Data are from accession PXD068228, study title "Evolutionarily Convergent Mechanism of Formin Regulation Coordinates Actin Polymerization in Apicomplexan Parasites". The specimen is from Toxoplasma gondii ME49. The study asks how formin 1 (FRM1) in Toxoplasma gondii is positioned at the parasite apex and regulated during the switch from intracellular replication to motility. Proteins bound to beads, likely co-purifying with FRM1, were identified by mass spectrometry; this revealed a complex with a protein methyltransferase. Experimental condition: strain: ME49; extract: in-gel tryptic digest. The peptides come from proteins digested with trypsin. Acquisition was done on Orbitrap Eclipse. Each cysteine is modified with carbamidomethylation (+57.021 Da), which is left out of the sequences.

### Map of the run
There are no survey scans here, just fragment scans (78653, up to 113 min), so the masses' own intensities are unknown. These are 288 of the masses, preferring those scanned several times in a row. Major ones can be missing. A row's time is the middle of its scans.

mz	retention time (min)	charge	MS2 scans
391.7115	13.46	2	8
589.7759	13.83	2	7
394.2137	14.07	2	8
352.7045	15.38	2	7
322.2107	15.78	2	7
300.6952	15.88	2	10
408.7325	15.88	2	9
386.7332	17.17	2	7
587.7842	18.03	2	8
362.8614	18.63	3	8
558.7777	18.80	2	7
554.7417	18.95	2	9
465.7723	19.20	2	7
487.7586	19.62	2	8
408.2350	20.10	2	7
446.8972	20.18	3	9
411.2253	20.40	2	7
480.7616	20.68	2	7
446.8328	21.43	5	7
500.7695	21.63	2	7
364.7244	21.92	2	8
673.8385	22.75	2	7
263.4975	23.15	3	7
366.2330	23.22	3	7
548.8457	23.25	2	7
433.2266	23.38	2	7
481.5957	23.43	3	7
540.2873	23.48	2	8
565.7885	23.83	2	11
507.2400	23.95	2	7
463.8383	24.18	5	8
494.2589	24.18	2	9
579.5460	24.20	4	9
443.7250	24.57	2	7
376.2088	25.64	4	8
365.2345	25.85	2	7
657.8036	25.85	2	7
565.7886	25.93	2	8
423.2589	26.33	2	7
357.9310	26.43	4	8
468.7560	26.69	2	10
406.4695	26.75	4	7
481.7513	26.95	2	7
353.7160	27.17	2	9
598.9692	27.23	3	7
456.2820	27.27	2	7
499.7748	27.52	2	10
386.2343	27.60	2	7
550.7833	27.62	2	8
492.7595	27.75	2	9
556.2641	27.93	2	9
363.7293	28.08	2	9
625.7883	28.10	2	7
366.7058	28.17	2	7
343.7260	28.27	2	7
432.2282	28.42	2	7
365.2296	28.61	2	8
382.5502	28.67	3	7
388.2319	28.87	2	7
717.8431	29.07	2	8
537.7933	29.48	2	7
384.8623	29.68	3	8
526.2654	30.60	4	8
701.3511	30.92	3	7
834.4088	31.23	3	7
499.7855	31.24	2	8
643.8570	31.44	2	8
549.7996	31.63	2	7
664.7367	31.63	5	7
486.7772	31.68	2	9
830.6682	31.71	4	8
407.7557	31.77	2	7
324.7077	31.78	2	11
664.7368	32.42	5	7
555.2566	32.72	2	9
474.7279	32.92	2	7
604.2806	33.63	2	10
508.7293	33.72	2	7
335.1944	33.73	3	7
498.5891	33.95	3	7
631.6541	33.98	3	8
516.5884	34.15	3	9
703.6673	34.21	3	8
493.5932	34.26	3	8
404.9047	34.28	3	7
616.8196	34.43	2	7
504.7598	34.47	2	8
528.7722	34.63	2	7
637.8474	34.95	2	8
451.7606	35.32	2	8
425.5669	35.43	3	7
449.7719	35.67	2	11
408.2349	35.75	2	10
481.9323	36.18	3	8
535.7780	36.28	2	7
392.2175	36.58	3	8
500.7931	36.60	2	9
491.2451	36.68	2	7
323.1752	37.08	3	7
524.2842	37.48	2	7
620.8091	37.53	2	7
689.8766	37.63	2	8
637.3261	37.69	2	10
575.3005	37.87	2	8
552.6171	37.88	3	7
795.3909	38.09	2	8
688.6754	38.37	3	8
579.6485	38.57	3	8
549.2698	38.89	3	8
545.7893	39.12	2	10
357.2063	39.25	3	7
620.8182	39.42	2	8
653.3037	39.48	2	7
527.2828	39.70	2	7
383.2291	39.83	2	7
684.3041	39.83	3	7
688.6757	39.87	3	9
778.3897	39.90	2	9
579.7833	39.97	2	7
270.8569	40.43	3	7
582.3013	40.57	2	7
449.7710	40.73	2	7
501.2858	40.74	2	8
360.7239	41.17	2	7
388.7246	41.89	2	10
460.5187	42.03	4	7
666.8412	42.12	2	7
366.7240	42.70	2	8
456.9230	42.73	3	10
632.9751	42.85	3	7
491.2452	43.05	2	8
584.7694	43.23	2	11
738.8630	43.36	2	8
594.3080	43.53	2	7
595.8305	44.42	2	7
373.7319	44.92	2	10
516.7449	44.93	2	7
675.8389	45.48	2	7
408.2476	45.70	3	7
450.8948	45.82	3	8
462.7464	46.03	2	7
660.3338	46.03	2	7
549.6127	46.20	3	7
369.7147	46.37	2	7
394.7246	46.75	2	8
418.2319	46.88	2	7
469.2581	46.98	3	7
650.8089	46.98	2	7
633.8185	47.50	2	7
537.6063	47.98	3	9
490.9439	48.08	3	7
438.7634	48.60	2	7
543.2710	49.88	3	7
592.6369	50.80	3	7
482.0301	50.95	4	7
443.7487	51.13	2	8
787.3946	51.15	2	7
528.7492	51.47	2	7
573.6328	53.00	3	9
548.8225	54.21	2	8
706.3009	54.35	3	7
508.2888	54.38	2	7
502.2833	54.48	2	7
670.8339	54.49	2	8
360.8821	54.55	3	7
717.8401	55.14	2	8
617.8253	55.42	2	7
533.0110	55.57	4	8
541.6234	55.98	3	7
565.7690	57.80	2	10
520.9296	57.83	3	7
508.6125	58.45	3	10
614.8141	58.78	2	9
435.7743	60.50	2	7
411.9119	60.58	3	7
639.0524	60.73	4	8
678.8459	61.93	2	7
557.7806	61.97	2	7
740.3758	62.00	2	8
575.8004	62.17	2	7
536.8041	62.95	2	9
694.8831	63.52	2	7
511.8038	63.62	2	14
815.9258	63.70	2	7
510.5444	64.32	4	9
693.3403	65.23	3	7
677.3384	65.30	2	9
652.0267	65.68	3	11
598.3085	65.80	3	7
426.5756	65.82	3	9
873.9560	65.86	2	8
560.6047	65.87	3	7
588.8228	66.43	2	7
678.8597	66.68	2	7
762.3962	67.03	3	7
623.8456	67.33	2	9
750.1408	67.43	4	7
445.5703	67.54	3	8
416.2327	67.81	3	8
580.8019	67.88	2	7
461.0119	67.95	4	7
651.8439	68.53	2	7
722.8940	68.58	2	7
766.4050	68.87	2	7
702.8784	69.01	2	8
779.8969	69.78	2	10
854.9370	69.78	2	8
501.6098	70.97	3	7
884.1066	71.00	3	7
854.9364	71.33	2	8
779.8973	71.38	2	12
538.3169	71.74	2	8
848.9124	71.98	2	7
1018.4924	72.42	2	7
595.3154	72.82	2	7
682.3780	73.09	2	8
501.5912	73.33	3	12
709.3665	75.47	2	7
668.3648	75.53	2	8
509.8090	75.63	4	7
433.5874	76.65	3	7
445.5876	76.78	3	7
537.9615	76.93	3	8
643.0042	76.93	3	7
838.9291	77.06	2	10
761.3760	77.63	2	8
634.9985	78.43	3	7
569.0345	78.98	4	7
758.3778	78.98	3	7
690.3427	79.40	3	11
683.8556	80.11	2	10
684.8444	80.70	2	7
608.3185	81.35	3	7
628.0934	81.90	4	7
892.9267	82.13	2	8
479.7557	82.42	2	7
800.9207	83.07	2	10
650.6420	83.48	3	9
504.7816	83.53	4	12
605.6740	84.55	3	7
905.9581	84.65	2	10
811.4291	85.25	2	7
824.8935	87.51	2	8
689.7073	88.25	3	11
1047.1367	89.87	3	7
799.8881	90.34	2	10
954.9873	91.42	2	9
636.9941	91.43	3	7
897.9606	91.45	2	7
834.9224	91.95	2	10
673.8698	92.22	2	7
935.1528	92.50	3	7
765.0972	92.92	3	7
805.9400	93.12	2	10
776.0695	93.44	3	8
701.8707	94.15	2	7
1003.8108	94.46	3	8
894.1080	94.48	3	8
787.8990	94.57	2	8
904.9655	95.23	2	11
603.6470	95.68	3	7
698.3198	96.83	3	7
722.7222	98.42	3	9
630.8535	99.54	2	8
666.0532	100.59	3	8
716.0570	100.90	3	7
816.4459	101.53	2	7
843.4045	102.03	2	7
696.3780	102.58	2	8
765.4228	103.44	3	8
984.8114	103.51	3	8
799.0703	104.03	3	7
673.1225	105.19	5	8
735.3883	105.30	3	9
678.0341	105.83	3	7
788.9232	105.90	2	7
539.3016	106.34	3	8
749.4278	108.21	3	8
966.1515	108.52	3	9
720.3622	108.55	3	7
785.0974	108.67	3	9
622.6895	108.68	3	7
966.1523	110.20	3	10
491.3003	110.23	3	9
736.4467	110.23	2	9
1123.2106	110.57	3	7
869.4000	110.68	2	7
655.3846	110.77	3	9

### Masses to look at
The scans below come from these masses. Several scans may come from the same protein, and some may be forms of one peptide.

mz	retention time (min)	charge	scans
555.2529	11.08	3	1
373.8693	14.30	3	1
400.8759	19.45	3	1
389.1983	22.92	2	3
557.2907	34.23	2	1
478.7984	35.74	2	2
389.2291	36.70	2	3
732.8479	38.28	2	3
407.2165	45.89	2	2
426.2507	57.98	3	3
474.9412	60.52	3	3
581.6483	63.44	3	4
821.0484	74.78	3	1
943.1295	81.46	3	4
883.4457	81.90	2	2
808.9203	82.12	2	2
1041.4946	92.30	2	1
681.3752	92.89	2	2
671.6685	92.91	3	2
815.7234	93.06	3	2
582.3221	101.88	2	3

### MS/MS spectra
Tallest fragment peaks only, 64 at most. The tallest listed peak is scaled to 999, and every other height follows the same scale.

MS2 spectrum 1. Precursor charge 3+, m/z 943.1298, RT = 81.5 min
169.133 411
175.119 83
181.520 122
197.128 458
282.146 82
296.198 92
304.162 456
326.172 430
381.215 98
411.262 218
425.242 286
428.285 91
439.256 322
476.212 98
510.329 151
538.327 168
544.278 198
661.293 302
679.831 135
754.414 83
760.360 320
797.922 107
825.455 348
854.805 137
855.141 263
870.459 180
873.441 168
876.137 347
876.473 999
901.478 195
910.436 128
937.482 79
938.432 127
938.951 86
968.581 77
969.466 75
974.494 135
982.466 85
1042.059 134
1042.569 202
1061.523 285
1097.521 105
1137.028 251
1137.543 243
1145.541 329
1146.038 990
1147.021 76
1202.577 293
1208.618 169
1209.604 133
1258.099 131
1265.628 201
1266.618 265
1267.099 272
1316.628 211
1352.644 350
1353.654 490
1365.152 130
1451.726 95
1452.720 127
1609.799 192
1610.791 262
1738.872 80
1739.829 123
ID: VPVELPTESHEGTVSGFSTLVNAGDER (confidence 0.99)
From: Membrane protein FtsH1 (TGME49_259260, S8F7C1)
Fragment annotation: 169.13: a2+, 175.12: y1+, 197.13: b2+, 296.20: b3+, 304.16: y2+, 326.17: int. PVE, 425.24: b4+, 439.26: int. PVEL, 476.21: y4+, 510.33: a5+, 538.33: b5+, 661.29: y6+, 679.83: b13-H2O++, 760.36: y7+, 873.44: y8+, 938.43: y18++, 974.49: y9+, 1061.52: y10+, 1137.03: y22-NH3++, 1145.54: y22++, 1258.10: y24-NH3++, 1265.63: y12+, 1266.62: y24++, 1352.64: y13+, 1353.65: y13+ 13C, 1451.73: y14+, 1452.72: y14+ 13C, 1609.80: y16+, 1610.79: y16+ 13C

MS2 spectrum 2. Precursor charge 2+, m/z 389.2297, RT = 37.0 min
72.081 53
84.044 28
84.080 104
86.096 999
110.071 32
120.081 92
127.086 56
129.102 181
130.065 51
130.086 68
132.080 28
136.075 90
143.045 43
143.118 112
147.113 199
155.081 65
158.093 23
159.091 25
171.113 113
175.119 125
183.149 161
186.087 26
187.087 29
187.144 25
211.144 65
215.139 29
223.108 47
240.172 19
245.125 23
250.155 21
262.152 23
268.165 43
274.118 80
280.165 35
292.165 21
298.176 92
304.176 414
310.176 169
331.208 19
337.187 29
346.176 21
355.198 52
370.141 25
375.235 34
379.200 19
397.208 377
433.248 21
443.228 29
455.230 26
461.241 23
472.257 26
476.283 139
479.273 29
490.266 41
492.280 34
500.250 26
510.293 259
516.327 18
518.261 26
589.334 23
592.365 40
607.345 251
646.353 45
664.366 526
ID: LGPLSYK (confidence 0.99)
From: Membrane protein FtsH1 (TGME49_259260, S8F7C1)
Fragment annotation: 84.08: K-NH3 immonium, 86.10: L/I immonium, 127.09: int. GP-CO, 129.10: y1-H2O+, 130.09: y1-NH3+, 136.08: Y immonium, 143.12: a2+, 147.11: y1+, 155.08: int. GP, 171.11: b2+, 183.15: int. PL-CO, 211.14: int. PL, 240.17: a3+, 250.16: b3-H2O+, 268.17: b3+, 280.17: int. PLS-H2O, 292.17: y2-H2O+, 298.18: int. PLS, 304.18: y5++, 310.18: y2+, 355.20: int. GPLS, 379.20: y3-H2O+, 397.21: y3+, 461.24: int. PLSY, 492.28: y4-H2O+, 510.29: y4+, 589.33: y5-H2O+, 607.35: y5+, 646.35: y6-H2O+, 664.37: y6+

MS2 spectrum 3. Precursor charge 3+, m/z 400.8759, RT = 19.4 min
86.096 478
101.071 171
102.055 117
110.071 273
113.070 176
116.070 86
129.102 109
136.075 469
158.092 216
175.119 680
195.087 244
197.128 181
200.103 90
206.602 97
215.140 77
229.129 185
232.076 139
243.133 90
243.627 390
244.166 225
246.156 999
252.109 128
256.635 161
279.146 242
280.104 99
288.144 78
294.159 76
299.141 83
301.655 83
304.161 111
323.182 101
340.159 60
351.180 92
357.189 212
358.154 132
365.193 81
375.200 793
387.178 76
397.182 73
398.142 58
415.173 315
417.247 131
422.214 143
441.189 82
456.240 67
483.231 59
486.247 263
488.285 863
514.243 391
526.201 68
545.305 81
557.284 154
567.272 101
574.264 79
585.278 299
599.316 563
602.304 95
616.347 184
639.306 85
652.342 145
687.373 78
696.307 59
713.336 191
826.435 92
ID: YGHGVAQLEAR (confidence 0.99)
From: Membrane protein FtsH1 (TGME49_259260, S8F7C1)
Fragment annotation: 86.10: L/I immonium, 101.07: Q immonium, 102.06: E immonium, 110.07: H immonium, 136.08: Y immonium, 158.09: y1-NH3+, 175.12: y1+, 195.09: int. GH, 200.10: int. AQ, 215.14: int. LE-CO, 229.13: y2-NH3+, 243.13: int. LE, 246.16: y2+, 252.11: int. GHG, 294.16: int. HGV, 351.18: int. GHGV, 357.19: y3-H2O+, 358.15: b3+, 365.19: int. HGVA, 375.20: y3+, 387.18: a4+, 415.17: b4+, 486.25: a5+, 488.29: y4+, 514.24: b5+, 557.28: a6+, 567.27: b6-H2O+, 585.28: b6+, 599.32: y5-NH3+, 616.35: y5+, 687.37: y6+, 696.31: b7-NH3+, 713.34: b7+, 826.44: b8+

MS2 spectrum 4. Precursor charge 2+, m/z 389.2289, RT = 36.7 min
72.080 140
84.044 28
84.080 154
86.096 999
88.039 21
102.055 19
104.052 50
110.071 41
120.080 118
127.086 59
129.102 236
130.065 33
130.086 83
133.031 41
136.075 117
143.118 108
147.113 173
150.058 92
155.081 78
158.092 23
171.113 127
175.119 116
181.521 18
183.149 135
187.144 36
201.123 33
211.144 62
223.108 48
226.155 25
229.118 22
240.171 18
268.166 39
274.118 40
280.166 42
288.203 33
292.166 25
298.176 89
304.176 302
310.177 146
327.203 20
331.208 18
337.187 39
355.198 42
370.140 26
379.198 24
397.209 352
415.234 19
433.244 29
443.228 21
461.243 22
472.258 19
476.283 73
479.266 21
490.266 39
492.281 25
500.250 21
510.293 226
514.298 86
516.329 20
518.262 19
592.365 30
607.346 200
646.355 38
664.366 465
Same precursor as scan 2 and at about the same time. The peaks in common include scan 2's b3+, y1+, y2+, y3+, y4+, y5+, y5++ and y6+.
ID: LGPLSYK (confidence 0.99)
From: Membrane protein FtsH1 (TGME49_259260, S8F7C1)
Fragment annotation: 84.08: K-NH3 immonium, 86.10: L/I immonium, 127.09: int. GP-CO, 129.10: y1-H2O+, 130.09: y1-NH3+, 136.08: Y immonium, 143.12: a2+, 147.11: y1+, 155.08: int. GP, 171.11: b2+, 183.15: int. PL-CO, 201.12: int. LS, 211.14: int. PL, 240.17: a3+, 268.17: b3+, 280.17: int. PLS-H2O, 292.17: y2-H2O+, 298.18: int. PLS, 304.18: y5++, 310.18: y2+, 355.20: int. GPLS, 379.20: y3-H2O+, 397.21: y3+, 461.24: int. PLSY, 492.28: y4-H2O+, 510.29: y4+, 607.35: y5+, 646.36: y6-H2O+, 664.37: y6+

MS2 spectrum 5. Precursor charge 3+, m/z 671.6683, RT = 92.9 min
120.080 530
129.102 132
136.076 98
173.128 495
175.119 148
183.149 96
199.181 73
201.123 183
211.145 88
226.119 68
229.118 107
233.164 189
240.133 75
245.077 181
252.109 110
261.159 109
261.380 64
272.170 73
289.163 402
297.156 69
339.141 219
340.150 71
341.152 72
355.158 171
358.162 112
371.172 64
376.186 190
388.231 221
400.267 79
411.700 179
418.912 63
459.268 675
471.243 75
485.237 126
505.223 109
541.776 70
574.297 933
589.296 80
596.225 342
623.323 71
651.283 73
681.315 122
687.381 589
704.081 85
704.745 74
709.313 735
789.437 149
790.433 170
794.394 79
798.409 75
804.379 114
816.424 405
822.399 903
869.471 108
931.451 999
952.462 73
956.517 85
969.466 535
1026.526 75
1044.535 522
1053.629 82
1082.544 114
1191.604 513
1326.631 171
ID: NHSPCIIFLDELDAVGGR (confidence 0.99)
From: Membrane protein FtsH1 (TGME49_259260, S8F7C1)
Fragment annotation: 120.08: F immonium, 175.12: y1+, 201.12: int. LD-CO, 229.12: int. LD, 233.16: int. IF-CO, 245.08: int. DE, 252.11: b2+, 261.16: int. IF, 289.16: y3+, 339.14: b3+, 340.15: int. LDE-H2O, 355.16: b6++, 358.16: int. LDE, 376.19: int. FLD, 388.23: y4+, 411.70: b7++, 459.27: y5+, 471.24: int. LDEL, 485.24: b8++, 541.78: b9++, 574.30: y6+, 596.23: b5+, 681.32: a6+, 687.38: y7+, 709.31: b6+, 798.41: y8-H2O+, 804.38: b7-H2O+, 816.42: y8+, 822.40: b7+, 931.45: y9+, 969.47: b8+, 1026.53: y10-H2O+, 1044.54: y10+, 1082.54: b9+, 1191.60: y11+, 1326.63: b11+

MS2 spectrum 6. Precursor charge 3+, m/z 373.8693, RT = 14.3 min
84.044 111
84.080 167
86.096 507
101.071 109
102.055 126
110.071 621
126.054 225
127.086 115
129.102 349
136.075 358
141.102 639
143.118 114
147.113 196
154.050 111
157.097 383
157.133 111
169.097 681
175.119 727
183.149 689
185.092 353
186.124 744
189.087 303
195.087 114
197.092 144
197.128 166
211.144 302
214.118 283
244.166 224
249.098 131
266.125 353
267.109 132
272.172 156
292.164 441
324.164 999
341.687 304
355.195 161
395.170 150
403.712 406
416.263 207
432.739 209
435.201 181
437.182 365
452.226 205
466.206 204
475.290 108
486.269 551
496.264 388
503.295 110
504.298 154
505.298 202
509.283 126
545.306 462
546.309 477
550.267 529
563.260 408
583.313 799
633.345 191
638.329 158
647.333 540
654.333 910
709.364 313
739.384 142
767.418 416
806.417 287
ID: SPAPLASPHSR (confidence 0.95)
From: Membrane protein FtsH1 (TGME49_259260, S8F7C1)
Fragment annotation: 86.10: L/I immonium, 110.07: H immonium, 157.10: a2+, 175.12: y1+, 185.09: b2+, 432.74: y8++, 496.26: y4+, 654.33: y6+, 767.42: y7+
Probably mixed in: VNVPAEHQPK (3+), giving 147.11: y1+, 214.12: b2+, 244.17: y2+, 509.28: y4+, 638.33: y5+, 709.36: y6+, 806.42: y7+

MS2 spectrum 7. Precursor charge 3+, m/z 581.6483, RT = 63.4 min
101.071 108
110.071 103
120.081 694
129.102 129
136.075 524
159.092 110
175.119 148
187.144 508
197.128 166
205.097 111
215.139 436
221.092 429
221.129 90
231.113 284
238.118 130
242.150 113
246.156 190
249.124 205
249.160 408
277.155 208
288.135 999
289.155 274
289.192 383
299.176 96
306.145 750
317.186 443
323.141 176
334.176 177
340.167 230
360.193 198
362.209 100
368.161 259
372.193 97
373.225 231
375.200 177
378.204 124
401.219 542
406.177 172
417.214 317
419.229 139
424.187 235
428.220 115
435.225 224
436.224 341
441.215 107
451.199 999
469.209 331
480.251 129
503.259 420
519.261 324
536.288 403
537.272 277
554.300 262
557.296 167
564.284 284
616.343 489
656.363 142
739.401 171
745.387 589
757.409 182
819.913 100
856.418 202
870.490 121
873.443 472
ID: ADKEIVTLQELQEAR (confidence 0.99)
From: Membrane protein FtsH1 (TGME49_259260, S8F7C1)
Fragment annotation: 101.07: Q immonium, 175.12: y1+, 246.16: y2+, 375.20: y3+, 428.22: y7-H2O++, 503.26: y4+, 557.30: b5+, 616.34: y5+, 656.36: b6+, 739.40: b7-H2O+, 745.39: y6+, 757.41: b7+, 856.42: y7-NH3+, 870.49: b8+, 873.44: y7+

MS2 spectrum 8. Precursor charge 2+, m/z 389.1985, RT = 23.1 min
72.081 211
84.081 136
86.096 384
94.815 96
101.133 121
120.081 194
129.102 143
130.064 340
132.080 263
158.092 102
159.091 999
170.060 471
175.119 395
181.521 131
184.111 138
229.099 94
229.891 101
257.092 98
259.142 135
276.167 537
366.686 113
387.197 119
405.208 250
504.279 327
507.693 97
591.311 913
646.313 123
ID: KGNSSER (confidence 0.50) / SQGVETR at M+1 (confidence 0.15)
More than one sequence is compatible with the scan.
From: Membrane protein FtsH1 (TGME49_259260, S8F7C1), if the peptide is right
Fragment annotation (top candidate): 84.08: K-NH3 immonium, 158.09: y1-NH3+, 175.12: y1+, 387.20: b4+

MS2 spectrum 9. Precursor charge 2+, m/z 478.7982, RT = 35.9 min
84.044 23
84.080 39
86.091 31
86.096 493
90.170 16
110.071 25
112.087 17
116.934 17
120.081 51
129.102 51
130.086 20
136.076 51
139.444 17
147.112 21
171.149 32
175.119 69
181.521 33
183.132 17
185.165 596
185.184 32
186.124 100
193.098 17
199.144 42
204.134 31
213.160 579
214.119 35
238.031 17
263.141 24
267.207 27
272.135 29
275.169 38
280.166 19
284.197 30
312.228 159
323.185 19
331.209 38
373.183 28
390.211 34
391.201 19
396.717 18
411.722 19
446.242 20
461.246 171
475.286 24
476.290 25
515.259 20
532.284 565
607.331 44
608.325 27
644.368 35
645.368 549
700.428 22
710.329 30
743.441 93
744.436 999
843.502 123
ID: IVVLAATNR (confidence 0.99)
From: Membrane protein FtsH1 (TGME49_259260, S8F7C1)
Fragment annotation: 86.10: L/I immonium, 112.09: R-NH3 immonium, 171.15: int. VV-CO, 175.12: y1+, 185.17: a2+, 199.14: int. VV, 213.16: b2+, 272.14: y2-NH3+, 284.20: int. VLA, 312.23: b3+, 323.19: y6++, 373.18: y3-NH3+, 390.21: y3+, 461.25: y4+, 515.26: y5-NH3+, 532.28: y5+, 645.37: y6+, 744.44: y7+, 843.50: y8+

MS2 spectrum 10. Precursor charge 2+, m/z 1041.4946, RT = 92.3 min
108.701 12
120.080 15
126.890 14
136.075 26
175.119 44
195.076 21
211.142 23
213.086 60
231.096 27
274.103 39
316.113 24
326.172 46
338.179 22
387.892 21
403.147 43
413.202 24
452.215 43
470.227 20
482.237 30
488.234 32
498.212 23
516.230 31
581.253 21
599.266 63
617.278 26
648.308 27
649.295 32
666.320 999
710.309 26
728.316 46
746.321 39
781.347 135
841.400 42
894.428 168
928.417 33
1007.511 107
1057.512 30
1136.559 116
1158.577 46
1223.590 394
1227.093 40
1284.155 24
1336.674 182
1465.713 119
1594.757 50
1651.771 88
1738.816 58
ID: ETLSGEEISEILDPSGSYR (confidence 0.99)
From: Membrane protein FtsH1 (TGME49_259260, S8F7C1)
Fragment annotation: 136.08: Y immonium, 175.12: y1+, 213.09: b2-H2O+, 231.10: b2+, 274.10: int. SGE, 316.11: int. GEE, 326.17: b3-H2O+, 338.18: y2+, 403.15: int. SGEE, 413.20: b4-H2O+, 470.23: b5-H2O+, 482.24: y4+, 488.23: b5+, 599.27: b6-H2O+, 617.28: b6+, 648.31: y6-H2O+, 649.30: y6-NH3+, 666.32: y6+, 728.32: b7-H2O+, 746.32: b7+, 781.35: y7+, 841.40: b8-H2O+, 894.43: y8+, 928.42: b9-H2O+, 1007.51: y9+, 1136.56: y10+, 1223.59: y11+, 1336.67: y12+, 1465.71: y13+, 1594.76: y14+, 1651.77: y15+, 1738.82: y16+

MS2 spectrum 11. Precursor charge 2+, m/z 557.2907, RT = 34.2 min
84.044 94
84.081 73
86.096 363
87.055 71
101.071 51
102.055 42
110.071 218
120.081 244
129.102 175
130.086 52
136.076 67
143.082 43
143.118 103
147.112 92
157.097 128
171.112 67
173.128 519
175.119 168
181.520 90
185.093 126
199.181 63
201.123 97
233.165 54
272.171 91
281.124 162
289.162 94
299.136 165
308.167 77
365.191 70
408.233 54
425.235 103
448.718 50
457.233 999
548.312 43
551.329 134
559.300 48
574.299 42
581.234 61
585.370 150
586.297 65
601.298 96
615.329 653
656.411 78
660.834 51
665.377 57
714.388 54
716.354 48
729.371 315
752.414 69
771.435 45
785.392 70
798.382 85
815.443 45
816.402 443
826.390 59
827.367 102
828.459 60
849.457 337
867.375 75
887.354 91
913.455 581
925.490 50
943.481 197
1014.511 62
ID: SLPSNPM(+15.99)VPR (confidence 0.99)
From: Membrane protein FtsH1 (TGME49_259260, S8F7C1)
Fragment annotation: 86.10: L/I immonium, 87.06: N immonium, 157.10: int. PS-CO, 173.13: a2+, 175.12: y1+, 185.09: int. PS, 201.12: b2+, 272.17: y2+, 281.12: int. PSN-H2O, 299.14: int. PSN, 308.17: y5++, 365.19: y6++, 425.24: y8-CH4SO++, 448.72: y8-NH3++, 457.23: y8++, 551.33: y5-CH4SO+, 615.33: y5+, 665.38: y6-CH4SO+, 729.37: y6+, 816.40: y7+, 849.46: y8-CH4SO+, 913.46: y8+

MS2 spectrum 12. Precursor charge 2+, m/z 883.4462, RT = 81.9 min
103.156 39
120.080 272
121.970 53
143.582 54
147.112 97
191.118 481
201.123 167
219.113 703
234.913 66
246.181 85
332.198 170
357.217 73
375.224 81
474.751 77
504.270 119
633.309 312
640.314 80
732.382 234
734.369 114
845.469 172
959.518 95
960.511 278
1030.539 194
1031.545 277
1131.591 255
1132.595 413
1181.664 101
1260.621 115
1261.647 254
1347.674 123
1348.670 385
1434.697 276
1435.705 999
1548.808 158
ID: AFISSETANLVEEEVK (confidence 0.99)
From: Membrane protein FtsH1 (TGME49_259260, S8F7C1)
Fragment annotation: 120.08: F immonium, 147.11: y1+, 191.12: a2+, 201.12: int. IS, 219.11: b2+, 246.18: y2+, 332.20: b3+, 357.22: y3-H2O+, 375.22: y3+, 504.27: y4+, 633.31: y5+, 732.38: y6+, 845.47: y7+, 959.52: y8+, 1030.54: y9+, 1131.59: y10+, 1260.62: y11+, 1347.67: y12+, 1434.70: y13+

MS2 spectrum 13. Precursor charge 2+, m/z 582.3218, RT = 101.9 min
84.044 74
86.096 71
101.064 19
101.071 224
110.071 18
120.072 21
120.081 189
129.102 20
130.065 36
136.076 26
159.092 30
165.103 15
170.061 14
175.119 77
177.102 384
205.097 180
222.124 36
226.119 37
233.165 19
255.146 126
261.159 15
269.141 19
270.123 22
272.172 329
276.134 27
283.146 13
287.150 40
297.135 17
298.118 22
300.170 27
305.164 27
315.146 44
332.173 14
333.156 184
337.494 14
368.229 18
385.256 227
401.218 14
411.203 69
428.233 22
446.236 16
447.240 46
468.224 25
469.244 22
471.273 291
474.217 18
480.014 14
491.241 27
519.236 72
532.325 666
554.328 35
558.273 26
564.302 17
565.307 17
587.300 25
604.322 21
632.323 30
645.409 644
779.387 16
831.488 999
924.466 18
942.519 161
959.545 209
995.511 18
ID: GFQWLFLPR (confidence 0.99)
From: Membrane protein FtsH1 (TGME49_259260, S8F7C1)
Fragment annotation: 84.04: Q-NH3 immonium, 86.10: L/I immonium, 101.07: Q immonium, 120.08: F immonium, 159.09: W immonium, 175.12: y1+, 177.10: a2+, 205.10: b2+, 233.17: int. LF-CO, 255.15: y2-NH3+, 261.16: int. LF, 272.17: y2+, 276.13: int. FQ, 300.17: int. WL, 305.16: a3+, 315.15: b3-H2O+, 333.16: b3+, 368.23: y3-NH3+, 385.26: y3+, 428.23: int. QWL, 447.24: int. WLF, 491.24: a4+, 519.24: b4+, 532.33: y4+, 604.32: a5+, 632.32: b5+, 645.41: y5+, 779.39: b6+, 831.49: y6+, 942.52: y7-NH3+, 959.55: y7+

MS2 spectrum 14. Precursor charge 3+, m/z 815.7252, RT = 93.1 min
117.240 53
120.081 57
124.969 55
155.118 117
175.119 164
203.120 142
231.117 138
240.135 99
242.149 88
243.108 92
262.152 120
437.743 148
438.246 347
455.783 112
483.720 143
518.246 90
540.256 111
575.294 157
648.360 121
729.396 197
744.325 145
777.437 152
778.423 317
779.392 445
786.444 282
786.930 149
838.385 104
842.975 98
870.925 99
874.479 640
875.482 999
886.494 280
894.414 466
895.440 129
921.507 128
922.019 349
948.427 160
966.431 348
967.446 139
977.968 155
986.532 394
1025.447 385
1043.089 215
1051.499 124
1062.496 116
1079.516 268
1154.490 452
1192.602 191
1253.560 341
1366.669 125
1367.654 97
ID: EHDQTLNQLLVEMDGFNQASR (confidence 0.90)
From: Membrane protein FtsH1 (TGME49_259260, S8F7C1)
Fragment annotation: 120.08: F immonium, 175.12: y1+, 262.15: y2+, 483.72: b8++, 540.26: b9++, 575.29: y5+, 779.39: y7+, 838.39: b7+, 894.41: y8+, 948.43: b8-H2O+, 966.43: b8+, 1025.45: y9+, 1062.50: b9-NH3+, 1079.52: b9+, 1154.49: y10+, 1192.60: b10+, 1253.56: y11+, 1366.67: y12+

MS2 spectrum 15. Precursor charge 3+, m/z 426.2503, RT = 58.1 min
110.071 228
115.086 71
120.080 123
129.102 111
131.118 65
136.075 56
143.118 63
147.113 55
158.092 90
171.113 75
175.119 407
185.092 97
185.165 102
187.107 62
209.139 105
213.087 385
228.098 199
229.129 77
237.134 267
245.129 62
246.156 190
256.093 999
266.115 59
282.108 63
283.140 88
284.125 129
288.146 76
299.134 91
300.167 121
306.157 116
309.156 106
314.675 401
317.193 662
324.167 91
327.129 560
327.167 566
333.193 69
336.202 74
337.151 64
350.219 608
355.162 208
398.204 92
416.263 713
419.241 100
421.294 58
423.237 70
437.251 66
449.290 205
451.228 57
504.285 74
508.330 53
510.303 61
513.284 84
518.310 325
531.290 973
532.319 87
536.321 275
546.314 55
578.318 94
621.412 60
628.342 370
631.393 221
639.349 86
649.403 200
ID: IVHVSLPDVAAR (confidence 0.99)
From: Membrane protein FtsH1 (TGME49_259260, S8F7C1)
Fragment annotation: 110.07: H immonium, 143.12: int. VA-CO, 158.09: y1-NH3+, 171.11: int. VA, 175.12: y1+, 185.09: int. PD-CO, 185.17: a2+, 187.11: int. VS, 209.14: int. VH-CO, 213.09: int. PD, 229.13: y2-NH3+, 237.13: int. VH, 246.16: y2+, 300.17: y3-NH3+, 306.16: int. HVS-H2O, 314.68: y6++, 317.19: y3+, 324.17: int. HVS, 336.20: int. VHV, 350.22: b3+, 416.26: y4+, 421.29: a4+, 423.24: int. VHVS, 437.25: int. HVSL, 449.29: b4+, 518.31: b5-H2O+, 531.29: y5+, 536.32: b5+, 621.41: a6+, 628.34: y6+, 631.39: b6-H2O+, 649.40: b6+

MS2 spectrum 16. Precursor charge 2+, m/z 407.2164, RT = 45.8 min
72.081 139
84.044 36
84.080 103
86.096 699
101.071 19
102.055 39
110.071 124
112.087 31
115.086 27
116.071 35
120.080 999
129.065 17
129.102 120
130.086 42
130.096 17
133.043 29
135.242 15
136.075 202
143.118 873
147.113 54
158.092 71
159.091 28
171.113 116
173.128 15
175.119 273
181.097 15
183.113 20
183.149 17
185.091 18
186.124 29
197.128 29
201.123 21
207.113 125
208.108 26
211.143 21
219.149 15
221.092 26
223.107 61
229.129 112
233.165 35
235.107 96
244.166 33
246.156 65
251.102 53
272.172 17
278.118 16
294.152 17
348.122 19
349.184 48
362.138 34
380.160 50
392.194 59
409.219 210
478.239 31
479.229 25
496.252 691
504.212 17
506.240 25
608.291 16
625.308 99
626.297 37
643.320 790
ID: GLFSYAR (confidence 0.99)
From: Membrane protein FtsH1 (TGME49_259260, S8F7C1)
Fragment annotation: 86.10: L/I immonium, 112.09: R-NH3 immonium, 120.08: F immonium, 136.08: Y immonium, 143.12: a2+, 158.09: y1-NH3+, 171.11: b2+, 175.12: y1+, 207.11: int. FS-CO, 223.11: int. SY-CO, 229.13: y2-NH3+, 235.11: int. FS, 246.16: y2+, 251.10: int. SY, 392.19: y3-NH3+, 409.22: y3+, 478.24: y4-H2O+, 479.23: y4-NH3+, 496.25: y4+, 625.31: y5-H2O+, 626.30: y5-NH3+, 643.32: y5+

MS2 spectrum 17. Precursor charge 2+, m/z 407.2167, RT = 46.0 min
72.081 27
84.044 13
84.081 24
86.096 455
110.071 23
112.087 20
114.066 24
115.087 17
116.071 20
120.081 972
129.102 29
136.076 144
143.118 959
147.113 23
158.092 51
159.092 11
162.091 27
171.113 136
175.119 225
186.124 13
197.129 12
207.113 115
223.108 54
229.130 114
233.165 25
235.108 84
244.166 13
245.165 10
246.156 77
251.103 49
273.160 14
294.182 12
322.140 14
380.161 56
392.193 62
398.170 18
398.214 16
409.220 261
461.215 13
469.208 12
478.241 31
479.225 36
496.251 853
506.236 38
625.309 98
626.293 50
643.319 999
The same precursor as scan 16 and at about the same time. Shared peaks include scan 16's b2+, y1+, y2+, y3+, y4+ and y5+.
ID: GLFSYAR (confidence 0.99)
From: Membrane protein FtsH1 (TGME49_259260, S8F7C1)
Fragment annotation: 86.10: L/I immonium, 112.09: R-NH3 immonium, 120.08: F immonium, 136.08: Y immonium, 143.12: a2+, 158.09: y1-NH3+, 171.11: b2+, 175.12: y1+, 207.11: int. FS-CO, 223.11: int. SY-CO, 229.13: y2-NH3+, 235.11: int. FS, 246.16: y2+, 251.10: int. SY, 322.14: int. SYA, 380.16: int. FSY-H2O, 392.19: y3-NH3+, 398.17: int. FSY, 398.21: precursor-H2O++, 409.22: y3+, 469.21: int. FSYA, 478.24: y4-H2O+, 479.23: y4-NH3+, 496.25: y4+, 625.31: y5-H2O+, 626.29: y5-NH3+, 643.32: y5+

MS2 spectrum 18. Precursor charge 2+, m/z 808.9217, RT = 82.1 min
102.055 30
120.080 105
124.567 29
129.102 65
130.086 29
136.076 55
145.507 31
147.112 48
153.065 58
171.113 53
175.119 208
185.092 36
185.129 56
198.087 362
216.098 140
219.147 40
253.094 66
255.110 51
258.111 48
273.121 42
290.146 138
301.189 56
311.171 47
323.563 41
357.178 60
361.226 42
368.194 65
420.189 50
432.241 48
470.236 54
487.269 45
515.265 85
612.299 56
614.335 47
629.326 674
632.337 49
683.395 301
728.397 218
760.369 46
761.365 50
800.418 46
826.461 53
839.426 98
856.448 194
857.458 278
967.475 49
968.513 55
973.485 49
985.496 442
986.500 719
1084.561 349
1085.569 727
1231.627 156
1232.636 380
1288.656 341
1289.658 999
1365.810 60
ID: GSALGFVEQVPLEDR (confidence 0.99)
From: Membrane protein FtsH1 (TGME49_259260, S8F7C1)
Fragment annotation: 102.06: E immonium, 120.08: F immonium, 171.11: int. LG, 175.12: y1+, 185.13: int. AL, 198.09: b3-H2O+, 216.10: b3+, 258.11: int. EQ, 273.12: y2-NH3+, 290.15: y2+, 311.17: b4-H2O+, 357.18: int. VEQ, 368.19: b5-H2O+, 515.27: b6-H2O+, 612.30: y5-NH3+, 614.34: b7-H2O+, 629.33: y5+, 632.34: b7+, 728.40: y6+, 800.42: precursor-NH3++, 839.43: y7-NH3+, 856.45: y7+, 967.48: y8-H2O+, 985.50: y8+, 1084.56: y9+, 1085.57: b11+, 1231.63: y10+, 1288.66: y11+

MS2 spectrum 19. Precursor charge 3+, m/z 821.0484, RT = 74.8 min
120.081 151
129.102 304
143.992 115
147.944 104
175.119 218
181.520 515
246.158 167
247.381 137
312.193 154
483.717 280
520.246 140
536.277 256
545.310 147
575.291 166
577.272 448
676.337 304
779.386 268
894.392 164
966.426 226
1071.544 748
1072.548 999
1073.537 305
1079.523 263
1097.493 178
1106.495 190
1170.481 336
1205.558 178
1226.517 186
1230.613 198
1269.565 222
Against scan 14, this peptide measures about 15.97 Da heavier. Recurring here: scan 14's b8+, b8++, b9+, y1+, y5+ and y7+. Moved by the same mass: that scan's y10+ to 1170.48.
ID: EHDQTLNQLLVEM(+15.99)DGFNQASR (confidence 0.90)
From: Membrane protein FtsH1 (TGME49_259260, S8F7C1)
Fragment annotation: 120.08: F immonium, 175.12: y1+, 483.72: b8++, 575.29: y5+, 779.39: y7+, 894.39: y8+, 966.43: b8+, 1079.52: b9+, 1106.50: y10-CH4SO+, 1170.48: y10+, 1205.56: y11-CH4SO+, 1269.57: y11+

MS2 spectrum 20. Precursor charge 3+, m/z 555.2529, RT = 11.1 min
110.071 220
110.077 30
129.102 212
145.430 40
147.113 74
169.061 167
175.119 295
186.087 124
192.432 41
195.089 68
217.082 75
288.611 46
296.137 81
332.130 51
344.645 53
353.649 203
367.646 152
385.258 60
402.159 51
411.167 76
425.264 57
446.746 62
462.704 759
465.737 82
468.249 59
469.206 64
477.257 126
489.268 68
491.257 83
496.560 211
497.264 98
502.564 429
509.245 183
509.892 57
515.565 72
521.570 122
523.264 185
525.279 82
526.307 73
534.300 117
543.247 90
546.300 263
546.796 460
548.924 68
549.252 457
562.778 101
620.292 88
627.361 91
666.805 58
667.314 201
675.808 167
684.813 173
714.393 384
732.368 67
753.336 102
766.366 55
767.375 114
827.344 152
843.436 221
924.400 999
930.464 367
ID: TGHEDGHSESTTHLR (confidence 0.99)
From: Membrane protein FtsH1 (TGME49_259260, S8F7C1)
Fragment annotation: 110.07: H immonium, 175.12: y1+, 296.14: b3+, 367.65: b7++, 402.16: b8-H2O++, 411.17: b8++, 425.26: y3+, 465.74: y8++, 502.56: y13+++, 521.57: y14+++, 526.31: y4+, 549.25: precursor-H2O+++, 562.78: y10++, 620.29: y11++, 627.36: y5+, 675.81: y12-H2O++, 684.81: y12++, 714.39: y6+, 753.34: y13++, 843.44: y7+, 930.46: y8+

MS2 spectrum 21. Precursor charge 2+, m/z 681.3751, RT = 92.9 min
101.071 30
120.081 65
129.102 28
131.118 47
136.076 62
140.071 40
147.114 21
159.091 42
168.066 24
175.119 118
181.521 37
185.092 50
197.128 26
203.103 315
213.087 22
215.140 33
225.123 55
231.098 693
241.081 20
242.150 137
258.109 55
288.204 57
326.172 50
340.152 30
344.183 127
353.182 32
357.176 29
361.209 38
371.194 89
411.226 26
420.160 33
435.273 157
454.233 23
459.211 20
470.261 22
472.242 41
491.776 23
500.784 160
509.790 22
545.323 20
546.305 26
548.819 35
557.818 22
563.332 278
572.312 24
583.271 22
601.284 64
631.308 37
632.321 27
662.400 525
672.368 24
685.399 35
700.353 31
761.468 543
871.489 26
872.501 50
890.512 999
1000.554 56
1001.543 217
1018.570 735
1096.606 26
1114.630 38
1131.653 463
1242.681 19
ID: TELQEVVQFLR (confidence 0.99)
From: Membrane protein FtsH1 (TGME49_259260, S8F7C1)
Fragment annotation: 101.07: Q immonium, 120.08: F immonium, 175.12: y1+, 203.10: a2+, 213.09: b2-H2O+, 231.10: b2+, 242.15: int. LQ, 258.11: int. QE, 288.20: y2+, 326.17: b3-H2O+, 344.18: b3+, 353.18: int. ELQ-H2O, 357.18: int. QEV, 371.19: int. ELQ, 435.27: y3+, 454.23: b4-H2O+, 470.26: int. LQEV, 472.24: b4+, 500.78: y8-H2O++, 509.79: y8++, 545.32: y4-H2O+, 546.31: y4-NH3+, 557.82: y9-NH3++, 563.33: y4+, 583.27: b5-H2O+, 601.28: b5+, 662.40: y5+, 672.37: precursor-H2O++, 700.35: b6+, 761.47: y6+, 872.50: y7-H2O+, 890.51: y7+, 1000.55: y8-H2O+, 1001.54: y8-NH3+, 1018.57: y8+, 1114.63: y9-NH3+, 1131.65: y9+, 1242.68: y10-H2O+

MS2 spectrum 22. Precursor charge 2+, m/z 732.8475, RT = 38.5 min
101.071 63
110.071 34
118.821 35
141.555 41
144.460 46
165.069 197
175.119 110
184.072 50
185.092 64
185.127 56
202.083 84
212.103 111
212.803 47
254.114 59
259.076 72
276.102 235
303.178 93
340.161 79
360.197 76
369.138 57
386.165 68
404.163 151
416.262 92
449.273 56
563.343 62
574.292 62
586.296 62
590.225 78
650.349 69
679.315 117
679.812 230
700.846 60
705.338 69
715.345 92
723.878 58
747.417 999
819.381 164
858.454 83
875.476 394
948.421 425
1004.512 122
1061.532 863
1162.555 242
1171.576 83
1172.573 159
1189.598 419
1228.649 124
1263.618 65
ID: M(+15.99)QQGEQPSFLQR (confidence 0.99)
From: Membrane protein FtsH1 (TGME49_259260, S8F7C1)
Fragment annotation: 101.07: Q immonium, 175.12: y1+, 185.09: int. PS, 212.10: b2-CH4SO+, 259.08: b2-NH3+, 276.10: b2+, 303.18: y2+, 340.16: b3-CH4SO+, 404.16: b3+, 416.26: y3+, 586.30: y10-H2O++, 590.23: b5+, 747.42: y6+, 858.45: y7-NH3+, 875.48: y7+, 1004.51: y8+, 1061.53: y9+, 1172.57: y10-NH3+, 1189.60: y10+

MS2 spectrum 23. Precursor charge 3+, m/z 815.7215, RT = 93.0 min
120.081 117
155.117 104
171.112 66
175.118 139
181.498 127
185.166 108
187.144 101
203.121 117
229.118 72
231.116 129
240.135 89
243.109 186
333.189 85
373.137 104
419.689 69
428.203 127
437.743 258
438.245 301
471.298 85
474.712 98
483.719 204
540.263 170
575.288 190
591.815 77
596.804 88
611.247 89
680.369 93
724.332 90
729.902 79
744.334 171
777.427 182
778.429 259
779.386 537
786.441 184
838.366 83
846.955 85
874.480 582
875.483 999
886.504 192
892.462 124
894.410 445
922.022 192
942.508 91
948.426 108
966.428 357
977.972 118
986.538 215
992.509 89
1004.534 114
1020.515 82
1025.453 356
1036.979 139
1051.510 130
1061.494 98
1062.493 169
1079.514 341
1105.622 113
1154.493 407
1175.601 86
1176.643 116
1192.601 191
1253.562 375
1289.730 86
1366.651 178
Same precursor as scan 14 and at about the same time. Shared peaks include scan 14's y1+, y5+, y7+, y8+, y9+, y10+, y11+ and y12+.
ID: EHDQTLNQLLVEMDGFNQASR (confidence 0.99)
From: Membrane protein FtsH1 (TGME49_259260, S8F7C1)
Fragment annotation: 120.08: F immonium, 175.12: y1+, 229.12: int. VE, 243.11: int. NQ, 333.19: y3+, 419.69: b7++, 474.71: b8-H2O++, 483.72: b8++, 540.26: b9++, 575.29: y5+, 596.80: b10++, 611.25: b5+, 724.33: b6+, 779.39: y7+, 838.37: b7+, 894.41: y8+, 948.43: b8-H2O+, 966.43: b8+, 1025.45: y9+, 1061.49: b9-H2O+, 1062.49: b9-NH3+, 1079.51: b9+, 1154.49: y10+, 1192.60: b10+, 1253.56: y11+, 1366.65: y12+

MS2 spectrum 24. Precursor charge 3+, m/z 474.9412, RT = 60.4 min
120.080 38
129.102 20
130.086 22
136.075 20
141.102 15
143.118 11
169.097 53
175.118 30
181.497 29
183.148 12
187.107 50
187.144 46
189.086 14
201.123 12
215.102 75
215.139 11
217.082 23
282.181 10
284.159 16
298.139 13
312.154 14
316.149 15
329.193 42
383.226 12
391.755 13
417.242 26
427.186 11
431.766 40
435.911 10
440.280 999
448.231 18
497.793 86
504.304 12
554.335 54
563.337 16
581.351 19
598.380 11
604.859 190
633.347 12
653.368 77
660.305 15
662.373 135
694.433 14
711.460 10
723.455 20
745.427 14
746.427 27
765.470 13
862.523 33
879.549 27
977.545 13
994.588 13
ID: VDTLDPALLRPGR (confidence 0.99)
From: Membrane protein FtsH1 (TGME49_259260, S8F7C1)
Fragment annotation: 141.10: int. PA-CO, 169.10: int. PA, 175.12: y1+, 187.11: a2+, 187.14: int. TL-CO, 189.09: int. DT-CO, 215.10: b2+, 215.14: int. TL, 217.08: int. DT, 282.18: int. PAL, 298.14: b3-H2O+, 316.15: b3+, 329.19: y3+, 391.76: y7++, 431.77: y8-NH3++, 440.28: y8++, 497.79: y9++, 554.34: y10++, 581.35: y5-NH3+, 598.38: y5+, 604.86: y11++, 653.37: y12-H2O++, 662.37: y12++, 694.43: y6-NH3+, 711.46: y6+, 765.47: y7-NH3+, 862.52: y8-NH3+, 879.55: y8+, 977.55: y9-NH3+, 994.59: y9+

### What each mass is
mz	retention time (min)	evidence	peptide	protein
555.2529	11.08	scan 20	TGHEDGHSESTTHLR	Membrane protein FtsH1 (S8F7C1)
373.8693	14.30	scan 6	SPAPLASPHSR	Membrane protein FtsH1 (S8F7C1)
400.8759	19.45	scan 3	YGHGVAQLEAR	Membrane protein FtsH1 (S8F7C1)
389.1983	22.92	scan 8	KGNSSER (only a guess)	Membrane protein FtsH1 (S8F7C1), if the peptide is right
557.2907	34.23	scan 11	SLPSNPM(+15.99)VPR	Membrane protein FtsH1 (S8F7C1)
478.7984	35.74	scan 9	IVVLAATNR	Membrane protein FtsH1 (S8F7C1)
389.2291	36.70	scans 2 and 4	LGPLSYK	Membrane protein FtsH1 (S8F7C1)
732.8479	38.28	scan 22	M(+15.99)QQGEQPSFLQR	Membrane protein FtsH1 (S8F7C1)
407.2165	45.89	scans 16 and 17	GLFSYAR	Membrane protein FtsH1 (S8F7C1)
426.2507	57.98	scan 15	IVHVSLPDVAAR	Membrane protein FtsH1 (S8F7C1)
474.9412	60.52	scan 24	VDTLDPALLRPGR	Membrane protein FtsH1 (S8F7C1)
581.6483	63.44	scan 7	ADKEIVTLQELQEAR	Membrane protein FtsH1 (S8F7C1)
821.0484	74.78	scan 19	EHDQTLNQLLVEM(+15.99)DGFNQASR	Membrane protein FtsH1 (S8F7C1)
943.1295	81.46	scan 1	VPVELPTESHEGTVSGFSTLVNAGDER	Membrane protein FtsH1 (S8F7C1)
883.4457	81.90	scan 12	AFISSETANLVEEEVK	Membrane protein FtsH1 (S8F7C1)
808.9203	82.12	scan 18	GSALGFVEQVPLEDR	Membrane protein FtsH1 (S8F7C1)
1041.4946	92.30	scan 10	ETLSGEEISEILDPSGSYR	Membrane protein FtsH1 (S8F7C1)
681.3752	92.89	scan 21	TELQEVVQFLR	Membrane protein FtsH1 (S8F7C1)
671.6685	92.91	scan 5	NHSPCIIFLDELDAVGGR	Membrane protein FtsH1 (S8F7C1)
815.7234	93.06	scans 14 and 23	EHDQTLNQLLVEMDGFNQASR	Membrane protein FtsH1 (S8F7C1)
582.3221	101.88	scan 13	GFQWLFLPR	Membrane protein FtsH1 (S8F7C1)

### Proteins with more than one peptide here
- Scans 1, 2, 3, 4, 5, 6, 7, 9, 10, 11, 12, 13, 14, 15, 16, 17, 18, 19, 20, 21, 22, 23 and 24: 19 peptides of Membrane protein FtsH1 (TGME49_259260, S8F7C1). These scans cover residues 361-371, 434-458, 471-513, 517-528, 539-565, 573-583, 692-706, 758-783, 831-837, 845-860, 892-910, 920-931, 939-947, 1044-1058 and 1110-1119 of its 1250 residues. Scan 8 may belong here too.